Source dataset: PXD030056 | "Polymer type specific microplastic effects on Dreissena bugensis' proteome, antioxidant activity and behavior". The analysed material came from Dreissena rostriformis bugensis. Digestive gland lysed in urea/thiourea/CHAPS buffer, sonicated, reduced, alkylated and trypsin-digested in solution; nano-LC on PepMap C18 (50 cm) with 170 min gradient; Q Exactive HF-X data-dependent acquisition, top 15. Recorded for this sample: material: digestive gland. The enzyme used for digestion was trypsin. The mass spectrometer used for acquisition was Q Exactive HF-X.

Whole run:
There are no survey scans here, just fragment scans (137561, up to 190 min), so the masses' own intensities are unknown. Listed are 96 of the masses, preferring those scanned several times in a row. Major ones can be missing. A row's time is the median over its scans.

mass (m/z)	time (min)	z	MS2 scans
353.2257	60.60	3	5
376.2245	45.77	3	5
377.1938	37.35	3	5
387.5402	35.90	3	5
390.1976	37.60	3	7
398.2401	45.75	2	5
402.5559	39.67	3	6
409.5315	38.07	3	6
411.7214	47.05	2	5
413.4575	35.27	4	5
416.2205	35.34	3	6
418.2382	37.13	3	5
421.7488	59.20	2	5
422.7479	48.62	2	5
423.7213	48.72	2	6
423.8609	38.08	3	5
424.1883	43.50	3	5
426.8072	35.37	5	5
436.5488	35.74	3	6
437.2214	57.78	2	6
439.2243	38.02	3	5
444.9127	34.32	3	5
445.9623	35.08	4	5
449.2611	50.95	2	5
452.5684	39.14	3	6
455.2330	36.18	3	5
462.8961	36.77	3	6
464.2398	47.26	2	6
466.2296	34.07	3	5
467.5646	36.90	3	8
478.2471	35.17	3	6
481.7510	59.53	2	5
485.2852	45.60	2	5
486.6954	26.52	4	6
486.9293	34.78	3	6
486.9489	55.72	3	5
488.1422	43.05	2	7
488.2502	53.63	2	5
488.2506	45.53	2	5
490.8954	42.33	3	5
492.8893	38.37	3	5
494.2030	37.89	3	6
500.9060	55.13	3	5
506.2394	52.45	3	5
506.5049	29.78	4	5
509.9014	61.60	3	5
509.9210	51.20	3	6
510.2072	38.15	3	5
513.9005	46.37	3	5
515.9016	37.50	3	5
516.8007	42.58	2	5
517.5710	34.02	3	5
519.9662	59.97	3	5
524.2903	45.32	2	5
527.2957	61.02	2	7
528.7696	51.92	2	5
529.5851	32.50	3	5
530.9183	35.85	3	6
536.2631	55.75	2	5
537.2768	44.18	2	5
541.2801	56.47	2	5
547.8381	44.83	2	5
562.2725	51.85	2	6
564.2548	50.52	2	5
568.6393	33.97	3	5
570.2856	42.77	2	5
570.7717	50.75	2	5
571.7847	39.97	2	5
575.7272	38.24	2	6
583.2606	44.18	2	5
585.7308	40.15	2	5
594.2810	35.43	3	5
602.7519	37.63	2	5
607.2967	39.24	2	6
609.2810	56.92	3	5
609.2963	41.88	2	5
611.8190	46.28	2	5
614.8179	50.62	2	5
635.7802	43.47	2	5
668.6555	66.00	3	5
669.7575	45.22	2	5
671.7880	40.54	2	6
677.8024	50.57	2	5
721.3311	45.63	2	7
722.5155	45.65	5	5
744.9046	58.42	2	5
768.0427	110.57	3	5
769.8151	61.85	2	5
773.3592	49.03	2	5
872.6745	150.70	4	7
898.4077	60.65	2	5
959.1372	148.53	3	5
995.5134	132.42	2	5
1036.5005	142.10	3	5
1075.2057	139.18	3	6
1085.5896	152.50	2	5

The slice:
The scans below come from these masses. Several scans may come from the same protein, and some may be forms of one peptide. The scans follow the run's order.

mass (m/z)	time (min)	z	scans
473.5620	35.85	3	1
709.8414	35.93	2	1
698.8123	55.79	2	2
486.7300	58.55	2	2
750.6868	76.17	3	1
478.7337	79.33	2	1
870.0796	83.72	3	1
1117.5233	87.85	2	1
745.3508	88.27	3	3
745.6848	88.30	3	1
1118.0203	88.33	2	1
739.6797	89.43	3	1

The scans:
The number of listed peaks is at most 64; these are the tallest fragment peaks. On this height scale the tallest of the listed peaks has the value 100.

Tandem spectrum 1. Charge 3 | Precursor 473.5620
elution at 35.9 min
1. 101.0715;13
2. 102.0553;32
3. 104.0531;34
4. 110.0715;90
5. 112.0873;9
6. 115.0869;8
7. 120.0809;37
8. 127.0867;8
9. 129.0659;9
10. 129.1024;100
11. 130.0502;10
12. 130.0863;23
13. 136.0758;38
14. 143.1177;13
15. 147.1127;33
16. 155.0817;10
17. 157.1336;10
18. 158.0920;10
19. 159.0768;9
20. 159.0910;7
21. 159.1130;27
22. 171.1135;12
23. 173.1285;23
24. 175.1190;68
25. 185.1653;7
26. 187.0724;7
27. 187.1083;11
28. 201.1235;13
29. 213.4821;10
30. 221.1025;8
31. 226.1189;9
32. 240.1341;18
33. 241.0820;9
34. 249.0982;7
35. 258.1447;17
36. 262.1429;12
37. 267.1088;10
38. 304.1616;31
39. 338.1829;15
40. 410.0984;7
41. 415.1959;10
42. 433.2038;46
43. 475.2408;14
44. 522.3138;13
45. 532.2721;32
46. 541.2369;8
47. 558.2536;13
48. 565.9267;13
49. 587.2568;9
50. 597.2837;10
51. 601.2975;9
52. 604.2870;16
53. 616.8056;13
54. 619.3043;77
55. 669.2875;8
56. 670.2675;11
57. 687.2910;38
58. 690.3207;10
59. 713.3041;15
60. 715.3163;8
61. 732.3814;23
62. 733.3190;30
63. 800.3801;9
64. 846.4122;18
Candidates:
1. KEENGELSVEER (99%)
Protein: 14-3-3 domain-containing protein (DPMN_189858, A0A9D4IB75, Dreissena polymorpha)
Annotated peaks:
619.3043 → y5
175.1190 → y1
433.2038 → y3
687.2910 → b6
102.0553 → imm E
532.2721 → y4
304.1616 → y2
732.3814 → y6
240.1341 → b2-H2O
258.1447 → b2
558.2536 → b5
670.2675 → b6-NH3
415.1959 → y3-H2O
158.0920 → y1-NH3
112.0873 → imm R-NH3
601.2975 → y5-H2O
800.3801 → b7
669.2875 → b6-H2O

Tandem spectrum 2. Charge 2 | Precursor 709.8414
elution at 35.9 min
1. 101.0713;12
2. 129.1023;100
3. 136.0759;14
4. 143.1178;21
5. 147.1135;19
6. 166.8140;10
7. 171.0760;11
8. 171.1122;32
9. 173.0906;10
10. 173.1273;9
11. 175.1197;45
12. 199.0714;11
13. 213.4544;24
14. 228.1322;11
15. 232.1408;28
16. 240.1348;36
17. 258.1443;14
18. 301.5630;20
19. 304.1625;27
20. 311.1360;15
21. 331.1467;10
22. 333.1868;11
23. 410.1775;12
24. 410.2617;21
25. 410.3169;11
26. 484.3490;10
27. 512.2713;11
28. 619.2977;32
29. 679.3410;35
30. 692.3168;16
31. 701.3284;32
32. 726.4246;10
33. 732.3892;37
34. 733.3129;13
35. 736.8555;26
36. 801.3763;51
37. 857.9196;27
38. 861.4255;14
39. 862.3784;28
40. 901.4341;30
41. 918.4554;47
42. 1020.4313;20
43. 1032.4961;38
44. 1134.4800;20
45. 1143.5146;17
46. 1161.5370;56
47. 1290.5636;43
The same neutral mass as scan 1, in a different charge state and at about the same time. The peaks in common include scan 1's b2, y1, y2, y5 and y6.
Candidates:
1. KEENGELSVEER (99%)
Protein: 14-3-3 domain-containing protein (DPMN_189858, A0A9D4IB75, Dreissena polymorpha)
Annotated peaks:
1161.5370 → y10
918.4554 → y8
175.1197 → y1
1290.5636 → y11
1032.4961 → y9
732.3892 → y6
240.1348 → b2-H2O
701.3284 → parent-NH3(2+)
619.2977 → y5
901.4341 → y8-NH3
304.1625 → y2
1143.5146 → y10-H2O
861.4255 → y7
258.1443 → b2

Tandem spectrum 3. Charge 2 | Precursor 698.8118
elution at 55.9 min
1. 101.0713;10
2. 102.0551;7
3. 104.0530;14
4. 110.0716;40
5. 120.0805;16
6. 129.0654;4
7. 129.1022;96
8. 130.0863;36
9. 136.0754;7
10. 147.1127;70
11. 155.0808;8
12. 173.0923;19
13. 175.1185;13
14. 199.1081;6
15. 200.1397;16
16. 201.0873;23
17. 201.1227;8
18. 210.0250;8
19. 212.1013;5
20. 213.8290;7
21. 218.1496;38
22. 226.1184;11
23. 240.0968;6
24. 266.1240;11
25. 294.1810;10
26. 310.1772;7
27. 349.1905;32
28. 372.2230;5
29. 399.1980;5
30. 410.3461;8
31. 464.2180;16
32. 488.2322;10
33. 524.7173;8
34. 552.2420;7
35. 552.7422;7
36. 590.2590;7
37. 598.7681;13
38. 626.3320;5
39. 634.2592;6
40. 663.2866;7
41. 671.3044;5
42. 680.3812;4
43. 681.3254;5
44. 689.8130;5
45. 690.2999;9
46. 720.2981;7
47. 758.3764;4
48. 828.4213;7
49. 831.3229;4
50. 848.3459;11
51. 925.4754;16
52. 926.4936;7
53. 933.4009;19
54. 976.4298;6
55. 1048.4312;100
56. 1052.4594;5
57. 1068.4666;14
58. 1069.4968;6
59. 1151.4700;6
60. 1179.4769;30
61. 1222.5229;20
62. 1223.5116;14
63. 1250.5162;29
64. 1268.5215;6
Candidates:
1. AEQGERFDDMAK (99%)
Protein: 14-3-3 domain-containing protein (DPMN_189858, A0A9D4IB75, Dreissena polymorpha)
Annotated peaks:
1048.4312 → b9
129.1022 → y1-H2O
147.1127 → y1
218.1496 → y2
130.0863 → y1-NH3
349.1905 → y3
1179.4769 → b10
1250.5162 → b11
201.0873 → b2
173.0923 → a2
933.4009 → b8
120.0805 → imm F
464.2180 → y4
200.1397 → y2-H2O
104.0530 → imm M
1068.4666 → y9
598.7681 → y10(2+)
101.0713 → imm Q
690.2999 → parent-NH3(2+)
524.7173 → b9(2+)
201.1227 → y2-NH3
590.2590 → y10-NH3(2+)
663.2866 → y11(2+)
102.0551 → imm E
1151.4700 → a10
671.3044 → b6
689.8130 → parent-H2O(2+)

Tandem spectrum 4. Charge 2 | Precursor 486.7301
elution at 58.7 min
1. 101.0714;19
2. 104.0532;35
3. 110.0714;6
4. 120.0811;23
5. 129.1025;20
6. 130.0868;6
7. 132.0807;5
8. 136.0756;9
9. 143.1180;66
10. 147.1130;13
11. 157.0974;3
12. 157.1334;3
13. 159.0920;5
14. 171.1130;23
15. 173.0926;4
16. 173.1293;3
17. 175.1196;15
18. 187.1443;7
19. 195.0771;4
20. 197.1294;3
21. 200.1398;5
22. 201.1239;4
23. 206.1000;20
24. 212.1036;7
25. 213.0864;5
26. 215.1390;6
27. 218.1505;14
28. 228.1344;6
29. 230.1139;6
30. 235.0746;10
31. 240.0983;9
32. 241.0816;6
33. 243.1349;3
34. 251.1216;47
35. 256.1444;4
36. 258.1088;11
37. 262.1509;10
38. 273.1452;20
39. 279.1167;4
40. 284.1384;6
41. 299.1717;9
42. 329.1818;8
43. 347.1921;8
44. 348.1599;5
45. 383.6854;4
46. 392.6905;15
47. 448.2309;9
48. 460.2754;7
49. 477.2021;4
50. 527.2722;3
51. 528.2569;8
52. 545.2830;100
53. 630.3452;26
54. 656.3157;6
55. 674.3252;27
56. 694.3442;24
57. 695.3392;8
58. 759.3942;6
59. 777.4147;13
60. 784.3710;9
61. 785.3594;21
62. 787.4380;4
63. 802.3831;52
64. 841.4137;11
Candidates:
1. MFSM[Oxidation]IEAK (99%)
Protein: 14-3-3 domain-containing protein (DPMN_189858, A0A9D4IB75, Dreissena polymorpha)
Annotated peaks:
251.1216 → a2
104.0532 → imm M
630.3452 → y6-CH4SO
694.3442 → y6
120.0811 → imm F
129.1025 → y1-H2O
218.1505 → y2
777.4147 → y7-CH4SO
147.1130 → y1
841.4137 → y7
347.1921 → y3
329.1818 → y3-H2O
460.2754 → y4
130.0868 → y1-NH3
348.1599 → SM[Oxidation]I internal
200.1398 → y2-H2O
279.1167 → b2
477.2021 → SM[Oxidation]IE internal
201.1239 → y2-NH3

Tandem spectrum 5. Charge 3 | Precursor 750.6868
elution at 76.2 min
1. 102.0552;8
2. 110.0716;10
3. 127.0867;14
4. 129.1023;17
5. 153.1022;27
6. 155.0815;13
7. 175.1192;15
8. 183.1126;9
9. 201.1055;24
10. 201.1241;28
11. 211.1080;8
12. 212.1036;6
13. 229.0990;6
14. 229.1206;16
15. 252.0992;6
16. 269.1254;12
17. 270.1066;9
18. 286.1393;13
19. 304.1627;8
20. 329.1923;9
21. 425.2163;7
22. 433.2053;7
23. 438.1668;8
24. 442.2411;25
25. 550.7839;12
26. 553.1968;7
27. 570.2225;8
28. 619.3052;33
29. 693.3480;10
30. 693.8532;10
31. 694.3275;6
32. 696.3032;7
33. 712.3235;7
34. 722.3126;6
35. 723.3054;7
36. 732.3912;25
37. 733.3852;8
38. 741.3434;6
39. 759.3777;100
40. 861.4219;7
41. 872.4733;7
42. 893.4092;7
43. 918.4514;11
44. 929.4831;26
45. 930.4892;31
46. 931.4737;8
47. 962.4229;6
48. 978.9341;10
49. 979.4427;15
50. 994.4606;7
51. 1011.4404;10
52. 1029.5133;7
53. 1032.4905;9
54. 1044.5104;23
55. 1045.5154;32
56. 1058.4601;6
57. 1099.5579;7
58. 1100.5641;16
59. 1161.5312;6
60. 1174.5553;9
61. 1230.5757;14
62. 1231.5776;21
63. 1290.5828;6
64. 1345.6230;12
Relative to scan 2, the neutral mass is about 831.37 Da heavier. Recurring here: scan 2's y2, y5, y6, y7, y8, y9, y10 and y11.
Candidates:
1. EVVEM[Oxidation]LDKEENGELSVEER (99%)
Protein: 14-3-3 domain-containing protein (DPMN_189858, A0A9D4IB75, Dreissena polymorpha)
Annotated peaks:
619.3052 → y5
201.1241 → a2
732.3912 → y6
229.1206 → b2
175.1192 → y1
918.4514 → y8
1032.4905 → y9
102.0552 → a1
304.1627 → y2
211.1080 → b2-H2O
433.2053 → y3
861.4219 → y7
1161.5312 → y10
1290.5828 → y11

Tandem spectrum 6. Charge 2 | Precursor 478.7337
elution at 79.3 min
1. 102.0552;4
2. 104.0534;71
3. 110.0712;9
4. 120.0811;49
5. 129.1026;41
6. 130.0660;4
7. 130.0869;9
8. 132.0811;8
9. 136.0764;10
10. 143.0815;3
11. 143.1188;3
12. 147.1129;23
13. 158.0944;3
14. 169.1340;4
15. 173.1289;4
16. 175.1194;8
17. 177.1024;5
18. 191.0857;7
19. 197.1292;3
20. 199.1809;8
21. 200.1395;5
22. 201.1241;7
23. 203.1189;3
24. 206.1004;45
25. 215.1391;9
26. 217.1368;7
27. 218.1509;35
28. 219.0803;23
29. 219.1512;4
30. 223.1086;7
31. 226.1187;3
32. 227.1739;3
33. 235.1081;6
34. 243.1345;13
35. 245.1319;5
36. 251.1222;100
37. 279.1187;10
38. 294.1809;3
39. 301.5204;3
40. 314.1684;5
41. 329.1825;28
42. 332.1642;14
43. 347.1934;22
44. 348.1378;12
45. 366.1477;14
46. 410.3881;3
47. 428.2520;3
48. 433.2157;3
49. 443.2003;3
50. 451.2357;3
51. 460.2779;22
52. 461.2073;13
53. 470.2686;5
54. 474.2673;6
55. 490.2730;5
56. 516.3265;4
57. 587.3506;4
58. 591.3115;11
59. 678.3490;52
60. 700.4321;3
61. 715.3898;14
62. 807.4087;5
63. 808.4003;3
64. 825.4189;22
Relative to scan 4, the neutral mass is about 15.99 Da lighter. Shared peaks include that scan's b2, y1, y2, y3 and y4. Shifted by that mass: scan 4's y6 to 678.3490, y7 to 825.4189.
Candidates:
1. MFSMIEAK (99%)
Protein: 14-3-3 domain-containing protein (DPMN_189858, A0A9D4IB75, Dreissena polymorpha)
Annotated peaks:
251.1222 → a2
104.0534 → imm M
678.3490 → y6
120.0811 → imm F
129.1026 → y1-H2O
218.1509 → y2
329.1825 → y3-H2O
147.1129 → y1
219.0803 → SM internal
825.4189 → y7
347.1934 → y3
460.2779 → y4
332.1642 → SMI internal
366.1477 → b3
461.2073 → SMIE internal
243.1345 → IE internal
348.1378 → b3-H2O
591.3115 → y5
279.1187 → b2
130.0869 → y1-NH3
215.1391 → IE-CO internal
201.1241 → y2-NH3
217.1368 → MI-CO internal
191.0857 → SM-CO internal
235.1081 → FS internal
807.4087 → y7-H2O
245.1319 → MI internal
200.1395 → y2-H2O
102.0552 → imm E
808.4003 → y7-NH3

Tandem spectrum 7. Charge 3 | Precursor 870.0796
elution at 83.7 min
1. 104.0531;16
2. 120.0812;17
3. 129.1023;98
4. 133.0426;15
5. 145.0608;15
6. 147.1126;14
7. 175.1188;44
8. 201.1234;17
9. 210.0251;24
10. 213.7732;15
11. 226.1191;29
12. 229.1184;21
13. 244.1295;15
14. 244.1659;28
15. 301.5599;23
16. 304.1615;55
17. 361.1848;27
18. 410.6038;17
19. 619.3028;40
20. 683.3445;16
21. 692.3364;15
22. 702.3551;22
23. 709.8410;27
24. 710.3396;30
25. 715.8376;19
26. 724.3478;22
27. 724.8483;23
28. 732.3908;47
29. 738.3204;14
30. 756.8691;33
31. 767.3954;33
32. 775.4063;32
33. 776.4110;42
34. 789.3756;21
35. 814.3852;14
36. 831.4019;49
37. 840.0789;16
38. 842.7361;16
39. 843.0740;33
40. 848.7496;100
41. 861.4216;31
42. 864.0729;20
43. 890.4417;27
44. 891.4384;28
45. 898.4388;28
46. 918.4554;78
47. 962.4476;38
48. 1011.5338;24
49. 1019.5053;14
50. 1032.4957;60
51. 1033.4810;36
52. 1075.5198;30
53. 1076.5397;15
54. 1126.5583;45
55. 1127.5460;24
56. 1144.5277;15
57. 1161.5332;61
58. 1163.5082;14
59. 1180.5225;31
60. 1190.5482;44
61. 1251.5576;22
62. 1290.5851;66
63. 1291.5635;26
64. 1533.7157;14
Relative to scan 5, this peptide measures about 358.18 Da heavier. The peaks in common include that scan's y2, y5, y6, y7, y8, y9, y10 and y11.
Candidates:
1. AM[Oxidation]REVVEMLDKEENGELSVEER (99%)
Protein: 14-3-3 domain-containing protein (DPMN_189858, A0A9D4IB75, Dreissena polymorpha)
Annotated peaks:
848.7496 → parent-CH4SO(3+)
918.4554 → y8
1290.5851 → y11
1161.5332 → y10
1032.4957 → y9
304.1615 → y2
831.4019 → b7
732.3908 → y6
1126.5583 → b10-CH4SO
175.1188 → y1
1190.5482 → b10
619.3028 → y5
962.4476 → b8
861.4216 → y7
1075.5198 → b9
710.3396 → y12(2+) iso1
898.4388 → b8-CH4SO
709.8410 → y12(2+)
1011.5338 → b9-CH4SO
724.8483 → b12(2+) iso1
702.3551 → b6
724.3478 → b12(2+)
229.1184 → EV internal
864.0729 → parent-H2O(3+)
715.8376 → b12-NH3(2+)
201.1234 → LS internal
104.0531 → imm M
1144.5277 → y10-NH3
244.1295 → DK internal
814.3852 → b7-NH3
1533.7157 → y13

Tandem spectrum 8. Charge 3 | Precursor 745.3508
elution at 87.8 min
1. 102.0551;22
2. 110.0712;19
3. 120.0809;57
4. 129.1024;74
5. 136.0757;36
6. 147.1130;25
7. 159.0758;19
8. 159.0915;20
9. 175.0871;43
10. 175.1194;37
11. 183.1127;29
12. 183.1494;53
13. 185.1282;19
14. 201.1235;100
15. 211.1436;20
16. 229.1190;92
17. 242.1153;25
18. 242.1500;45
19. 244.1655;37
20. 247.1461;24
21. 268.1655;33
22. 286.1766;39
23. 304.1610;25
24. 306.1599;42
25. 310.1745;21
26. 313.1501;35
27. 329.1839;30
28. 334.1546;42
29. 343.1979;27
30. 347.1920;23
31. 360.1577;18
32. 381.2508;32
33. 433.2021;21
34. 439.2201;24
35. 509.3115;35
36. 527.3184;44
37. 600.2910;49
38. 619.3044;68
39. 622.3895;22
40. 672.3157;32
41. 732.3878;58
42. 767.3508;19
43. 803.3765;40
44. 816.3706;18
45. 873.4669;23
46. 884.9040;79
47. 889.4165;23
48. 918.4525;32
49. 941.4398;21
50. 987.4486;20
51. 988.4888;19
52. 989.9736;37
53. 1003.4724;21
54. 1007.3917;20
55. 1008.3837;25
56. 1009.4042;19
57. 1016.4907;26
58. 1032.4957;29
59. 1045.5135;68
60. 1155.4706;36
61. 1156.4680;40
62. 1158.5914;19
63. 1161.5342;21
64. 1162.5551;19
Against scan 5, this peptide measures about 16.01 Da lighter. Recurring here: that scan's y1, y2, y3, y5, y6, y8, y9 and y10.
Candidates:
1. EVVEMLDKEENGELSVEER (99%)
Protein: 14-3-3 domain-containing protein (DPMN_189858, A0A9D4IB75, Dreissena polymorpha)
Annotated peaks:
201.1235 → a2
229.1190 → b2
619.3044 → y5
732.3878 → y6
175.1194 → y1
918.4525 → y8
1032.4957 → y9
304.1610 → y2
439.2201 → b4-H2O
889.4165 → y15(2+)
102.0551 → a1
433.2021 → y3
1003.4724 → y17(2+)
310.1745 → b3-H2O
1161.5342 → y10
767.3508 → y13(2+)
360.1577 → VEM internal

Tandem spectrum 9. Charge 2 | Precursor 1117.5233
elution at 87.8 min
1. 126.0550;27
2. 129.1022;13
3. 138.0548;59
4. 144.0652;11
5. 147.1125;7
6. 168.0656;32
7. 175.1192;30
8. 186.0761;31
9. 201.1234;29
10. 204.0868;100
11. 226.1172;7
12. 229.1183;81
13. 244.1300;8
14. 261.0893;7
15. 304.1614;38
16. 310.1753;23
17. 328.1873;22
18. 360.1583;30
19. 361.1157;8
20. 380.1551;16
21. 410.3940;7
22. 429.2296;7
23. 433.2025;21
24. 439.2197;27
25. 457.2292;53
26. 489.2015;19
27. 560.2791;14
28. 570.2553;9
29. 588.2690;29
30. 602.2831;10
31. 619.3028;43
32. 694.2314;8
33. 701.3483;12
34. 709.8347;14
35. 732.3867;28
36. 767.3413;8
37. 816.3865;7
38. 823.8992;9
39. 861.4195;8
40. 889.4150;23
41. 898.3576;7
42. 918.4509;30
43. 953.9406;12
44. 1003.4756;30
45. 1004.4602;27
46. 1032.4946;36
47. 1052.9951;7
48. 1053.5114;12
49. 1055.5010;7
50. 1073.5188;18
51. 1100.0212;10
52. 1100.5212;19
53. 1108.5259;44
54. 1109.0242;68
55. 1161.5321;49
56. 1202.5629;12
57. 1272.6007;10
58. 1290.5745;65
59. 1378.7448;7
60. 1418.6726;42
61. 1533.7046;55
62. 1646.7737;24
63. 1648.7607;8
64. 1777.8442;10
Same neutral mass as scan 8, at another charge and at about the same time. The peaks in common include scan 8's y5, y6, y8, y9, y10, y13(2+), y15(2+) and y17(2+).
Candidates:
1. EVVEMLDKEENGELSVEER (99%)
Protein: 14-3-3 domain-containing protein (DPMN_189858, A0A9D4IB75, Dreissena polymorpha)
Annotated peaks:
229.1183 → b2
1109.0242 → parent-NH3(2+)
1290.5745 → y11
1533.7046 → y13
457.2292 → b4
1161.5321 → y10
1108.5259 → parent-H2O(2+)
619.3028 → y5
1418.6726 → y12
304.1614 → y2
1032.4946 → y9
360.1583 → VEM internal
175.1192 → y1
1003.4756 → y17(2+)
918.4509 → y8
201.1234 → a2
588.2690 → b5
732.3867 → y6
439.2197 → b4-H2O
1646.7737 → y14
310.1753 → b3-H2O
889.4150 → y15(2+)
328.1873 → b3
433.2025 → y3
489.2015 → EMLD internal
1073.5188 → b9
709.8347 → y12(2+)
701.3483 → b6
953.9406 → y16(2+)
1202.5629 → b10
602.2831 → y5-NH3
1777.8442 → y15
823.8992 → y14(2+)
570.2553 → b5-H2O
861.4195 → y7
244.1300 → DK internal
767.3413 → y13(2+)
1052.9951 → y18(2+)
1055.5010 → b9-H2O
816.3865 → b7
261.0893 → EM internal

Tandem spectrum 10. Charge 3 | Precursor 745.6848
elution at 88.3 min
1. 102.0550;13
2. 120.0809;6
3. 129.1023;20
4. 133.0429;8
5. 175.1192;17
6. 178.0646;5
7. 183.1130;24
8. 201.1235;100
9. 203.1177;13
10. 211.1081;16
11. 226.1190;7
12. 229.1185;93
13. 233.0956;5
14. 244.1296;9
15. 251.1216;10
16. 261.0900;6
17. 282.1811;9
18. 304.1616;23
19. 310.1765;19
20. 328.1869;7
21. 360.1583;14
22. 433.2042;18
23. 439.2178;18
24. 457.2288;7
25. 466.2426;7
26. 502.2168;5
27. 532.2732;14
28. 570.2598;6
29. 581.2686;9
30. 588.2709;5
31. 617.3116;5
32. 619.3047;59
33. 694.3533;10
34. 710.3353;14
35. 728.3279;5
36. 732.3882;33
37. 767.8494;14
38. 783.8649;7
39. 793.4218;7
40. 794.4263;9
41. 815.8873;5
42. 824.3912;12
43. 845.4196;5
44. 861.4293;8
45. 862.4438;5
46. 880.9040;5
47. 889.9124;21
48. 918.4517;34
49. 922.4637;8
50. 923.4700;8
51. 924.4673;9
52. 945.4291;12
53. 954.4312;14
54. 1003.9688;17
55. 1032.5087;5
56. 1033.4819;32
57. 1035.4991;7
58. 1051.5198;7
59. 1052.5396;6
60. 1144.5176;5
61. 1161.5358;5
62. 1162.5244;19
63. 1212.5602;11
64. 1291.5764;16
Compared with scan 9, this peptide measures about 1.00 Da heavier. Shared peaks include scan 9's b5, y1, y2, y3, y5, y6, y7 and y8. Shifted by that mass, divided by the ion's charge: scan 9's y9 to 1033.4819, y10 to 1162.5244, y11 to 1291.5764, y12(2+) to 710.3353, y13(2+) to 767.8494.
Candidates:
1. EVVEMLDKEEN[Deamidated]GELSVEER (99%)
Protein: 14-3-3 domain-containing protein (DPMN_189858, A0A9D4IB75, Dreissena polymorpha)
Annotated peaks:
201.1235 → a2
229.1185 → b2
619.3047 → y5
918.4517 → y8
732.3882 → y6
1033.4819 → y9
304.1616 → y2
889.9124 → y15(2+)
310.1765 → b3-H2O
1162.5244 → y10
433.2042 → y3
439.2178 → b4-H2O
175.1192 → y1
1003.9688 → y17(2+)
1291.5764 → y11
211.1081 → b2-H2O
532.2732 → y4
710.3353 → y12(2+)
767.8494 → y13(2+)
360.1583 → VEM internal
954.4312 → y16(2+)
102.0550 → a1
824.3912 → y14(2+)
945.4291 → y16-H2O(2+)
244.1296 → DK internal
861.4293 → y7
457.2288 → b4
328.1869 → b3
570.2598 → b5-H2O
261.0900 → EM internal
588.2709 → b5
1144.5176 → y10-H2O
880.9040 → y15-H2O(2+)
233.0956 → EM-CO internal
502.2168 → DKEE internal

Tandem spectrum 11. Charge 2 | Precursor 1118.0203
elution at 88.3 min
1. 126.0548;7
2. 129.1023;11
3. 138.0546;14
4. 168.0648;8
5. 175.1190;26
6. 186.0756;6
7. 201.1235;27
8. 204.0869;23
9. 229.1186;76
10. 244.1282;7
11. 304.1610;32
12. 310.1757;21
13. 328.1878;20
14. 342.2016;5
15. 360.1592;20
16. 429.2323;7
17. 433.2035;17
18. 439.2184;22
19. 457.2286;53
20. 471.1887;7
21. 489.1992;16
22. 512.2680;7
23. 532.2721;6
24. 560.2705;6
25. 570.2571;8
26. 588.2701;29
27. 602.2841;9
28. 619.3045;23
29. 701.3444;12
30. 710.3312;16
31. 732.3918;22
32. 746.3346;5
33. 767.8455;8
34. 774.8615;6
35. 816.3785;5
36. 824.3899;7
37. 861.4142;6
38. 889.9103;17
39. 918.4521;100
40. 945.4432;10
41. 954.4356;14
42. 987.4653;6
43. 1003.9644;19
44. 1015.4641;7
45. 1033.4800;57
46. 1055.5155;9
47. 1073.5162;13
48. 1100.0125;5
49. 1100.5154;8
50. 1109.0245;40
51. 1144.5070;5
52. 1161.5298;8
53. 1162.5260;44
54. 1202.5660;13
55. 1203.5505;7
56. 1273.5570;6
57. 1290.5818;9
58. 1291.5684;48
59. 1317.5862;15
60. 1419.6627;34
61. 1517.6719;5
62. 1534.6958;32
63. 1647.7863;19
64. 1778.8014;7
The same neutral mass as scan 10, in a different charge state and at about the same time. Recurring here: scan 10's y10, y11, y12(2+), y13(2+), y14(2+), y15(2+), y16(2+) and y17(2+).
Candidates:
1. EVVEMLDKEEN[Deamidated]GELSVEER (99%)
Protein: 14-3-3 domain-containing protein (DPMN_189858, A0A9D4IB75, Dreissena polymorpha)
Annotated peaks:
918.4521 → y8
229.1186 → b2
1033.4800 → y9
457.2286 → b4
1291.5684 → y11
1162.5260 → y10
1109.0245 → parent-H2O(2+)
1419.6627 → y12
1534.6958 → y13
304.1610 → y2
588.2701 → b5
201.1235 → a2
175.1190 → y1
619.3045 → y5
732.3918 → y6
439.2184 → b4-H2O
310.1757 → b3-H2O
360.1592 → VEM internal
328.1878 → b3
1647.7863 → y14
1003.9644 → y17(2+)
889.9103 → y15(2+)
433.2035 → y3
710.3312 → y12(2+)
489.1992 → EMLD internal
1317.5862 → b11
954.4356 → y16(2+)
1202.5660 → b10
1073.5162 → b9
701.3444 → b6
602.2841 → y5-NH3
1055.5155 → b9-H2O
767.8455 → y13(2+)
570.2571 → b5-H2O
1015.4641 → y9-H2O
824.3899 → y14(2+)
244.1282 → DK internal
1778.8014 → y15
429.2323 → a4
532.2721 → y4
1273.5570 → y11-H2O
1517.6719 → y13-NH3
816.3785 → b7
1144.5070 → y10-H2O

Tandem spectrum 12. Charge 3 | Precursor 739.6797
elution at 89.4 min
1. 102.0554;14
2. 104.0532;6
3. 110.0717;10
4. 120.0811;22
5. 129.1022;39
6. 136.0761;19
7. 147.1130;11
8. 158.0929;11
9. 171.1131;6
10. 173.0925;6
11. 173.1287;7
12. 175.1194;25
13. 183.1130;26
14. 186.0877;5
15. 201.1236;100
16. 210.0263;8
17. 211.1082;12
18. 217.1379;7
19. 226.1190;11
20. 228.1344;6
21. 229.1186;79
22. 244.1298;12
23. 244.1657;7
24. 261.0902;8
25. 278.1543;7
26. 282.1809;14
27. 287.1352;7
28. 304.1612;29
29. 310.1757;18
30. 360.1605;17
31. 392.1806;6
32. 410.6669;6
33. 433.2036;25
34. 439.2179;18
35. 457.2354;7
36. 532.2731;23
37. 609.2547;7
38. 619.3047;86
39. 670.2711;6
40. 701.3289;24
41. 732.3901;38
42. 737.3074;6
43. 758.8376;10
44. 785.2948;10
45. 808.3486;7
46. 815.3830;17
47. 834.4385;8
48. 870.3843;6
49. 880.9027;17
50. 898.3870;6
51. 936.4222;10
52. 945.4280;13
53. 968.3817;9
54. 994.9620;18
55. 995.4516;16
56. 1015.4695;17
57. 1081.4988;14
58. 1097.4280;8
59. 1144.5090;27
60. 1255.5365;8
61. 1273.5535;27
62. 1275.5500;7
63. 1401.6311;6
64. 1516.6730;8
Compared with scan 8, the neutral mass is about 17.01 Da lighter. Recurring here: scan 8's b2, y1, y2, y3, y5 and y6. Shifted by that mass, divided by the ion's charge: that scan's y9 to 1015.4695, y10 to 1144.5090, y13(2+) to 758.8376, y15(2+) to 880.9027, y17(2+) to 994.9620.
Candidates:
1. EVVEMLDKEEN[Ammonia-loss]GELSVEER (70%)
Protein: 14-3-3 domain-containing protein (DPMN_189858, A0A9D4IB75, Dreissena polymorpha), if the peptide is right
Annotated peaks:
201.1236 → a2
619.3047 → y5
229.1186 → b2
732.3901 → y6
304.1612 → y2
1144.5090 → y10
1273.5535 → y11
433.2036 → y3
175.1194 → y1
701.3289 → y12(2+)
532.2731 → y4
439.2179 → b4-H2O
310.1757 → b3-H2O
994.9620 → y17(2+)
360.1605 → VEM internal
880.9027 → y15(2+)
1015.4695 → y9
815.3830 → y14(2+)
102.0554 → a1
945.4280 → y16(2+)
244.1298 → DK internal
211.1082 → b2-H2O
158.0929 → y1-NH3
936.4222 → y16-H2O(2+)
758.8376 → y13(2+)
261.0902 → EM internal
1255.5365 → y11-H2O
1516.6730 → y13
457.2354 → b4
287.1352 → y2-NH3
104.0532 → imm M

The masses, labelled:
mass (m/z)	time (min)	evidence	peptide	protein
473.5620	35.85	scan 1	KEENGELSVEER	14-3-3 domain-containing protein (A0A9D4IB75)
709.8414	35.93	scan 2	KEENGELSVEER	14-3-3 domain-containing protein (A0A9D4IB75)
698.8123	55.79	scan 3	AEQGERFDDMAK	14-3-3 domain-containing protein (A0A9D4IB75)
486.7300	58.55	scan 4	MFSM[Oxidation]IEAK	14-3-3 domain-containing protein (A0A9D4IB75)
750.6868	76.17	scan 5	EVVEM[Oxidation]LDKEENGELSVEER	14-3-3 domain-containing protein (A0A9D4IB75)
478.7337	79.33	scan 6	MFSMIEAK	14-3-3 domain-containing protein (A0A9D4IB75)
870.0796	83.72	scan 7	AM[Oxidation]REVVEMLDKEENGELSVEER	14-3-3 domain-containing protein (A0A9D4IB75)
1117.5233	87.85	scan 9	EVVEMLDKEENGELSVEER	14-3-3 domain-containing protein (A0A9D4IB75)
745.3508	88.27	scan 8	EVVEMLDKEENGELSVEER	14-3-3 domain-containing protein (A0A9D4IB75)
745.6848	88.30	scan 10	EVVEMLDKEEN[Deamidated]GELSVEER	14-3-3 domain-containing protein (A0A9D4IB75)
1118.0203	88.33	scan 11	EVVEMLDKEEN[Deamidated]GELSVEER	14-3-3 domain-containing protein (A0A9D4IB75)
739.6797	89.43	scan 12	EVVEMLDKEEN[Ammonia-loss]GELSVEER (uncertain)	14-3-3 domain-containing protein (A0A9D4IB75), if the peptide is right

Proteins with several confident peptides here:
- Scans 1, 2, 3, 4, 5, 6, 7, 8, 9, 10 and 11: 5 peptides of 14-3-3 domain-containing protein (DPMN_189858, A0A9D4IB75, Dreissena polymorpha). These scans cover residues 14-47 and 67-74 of its 248 residues. Scan 12 may belong here too.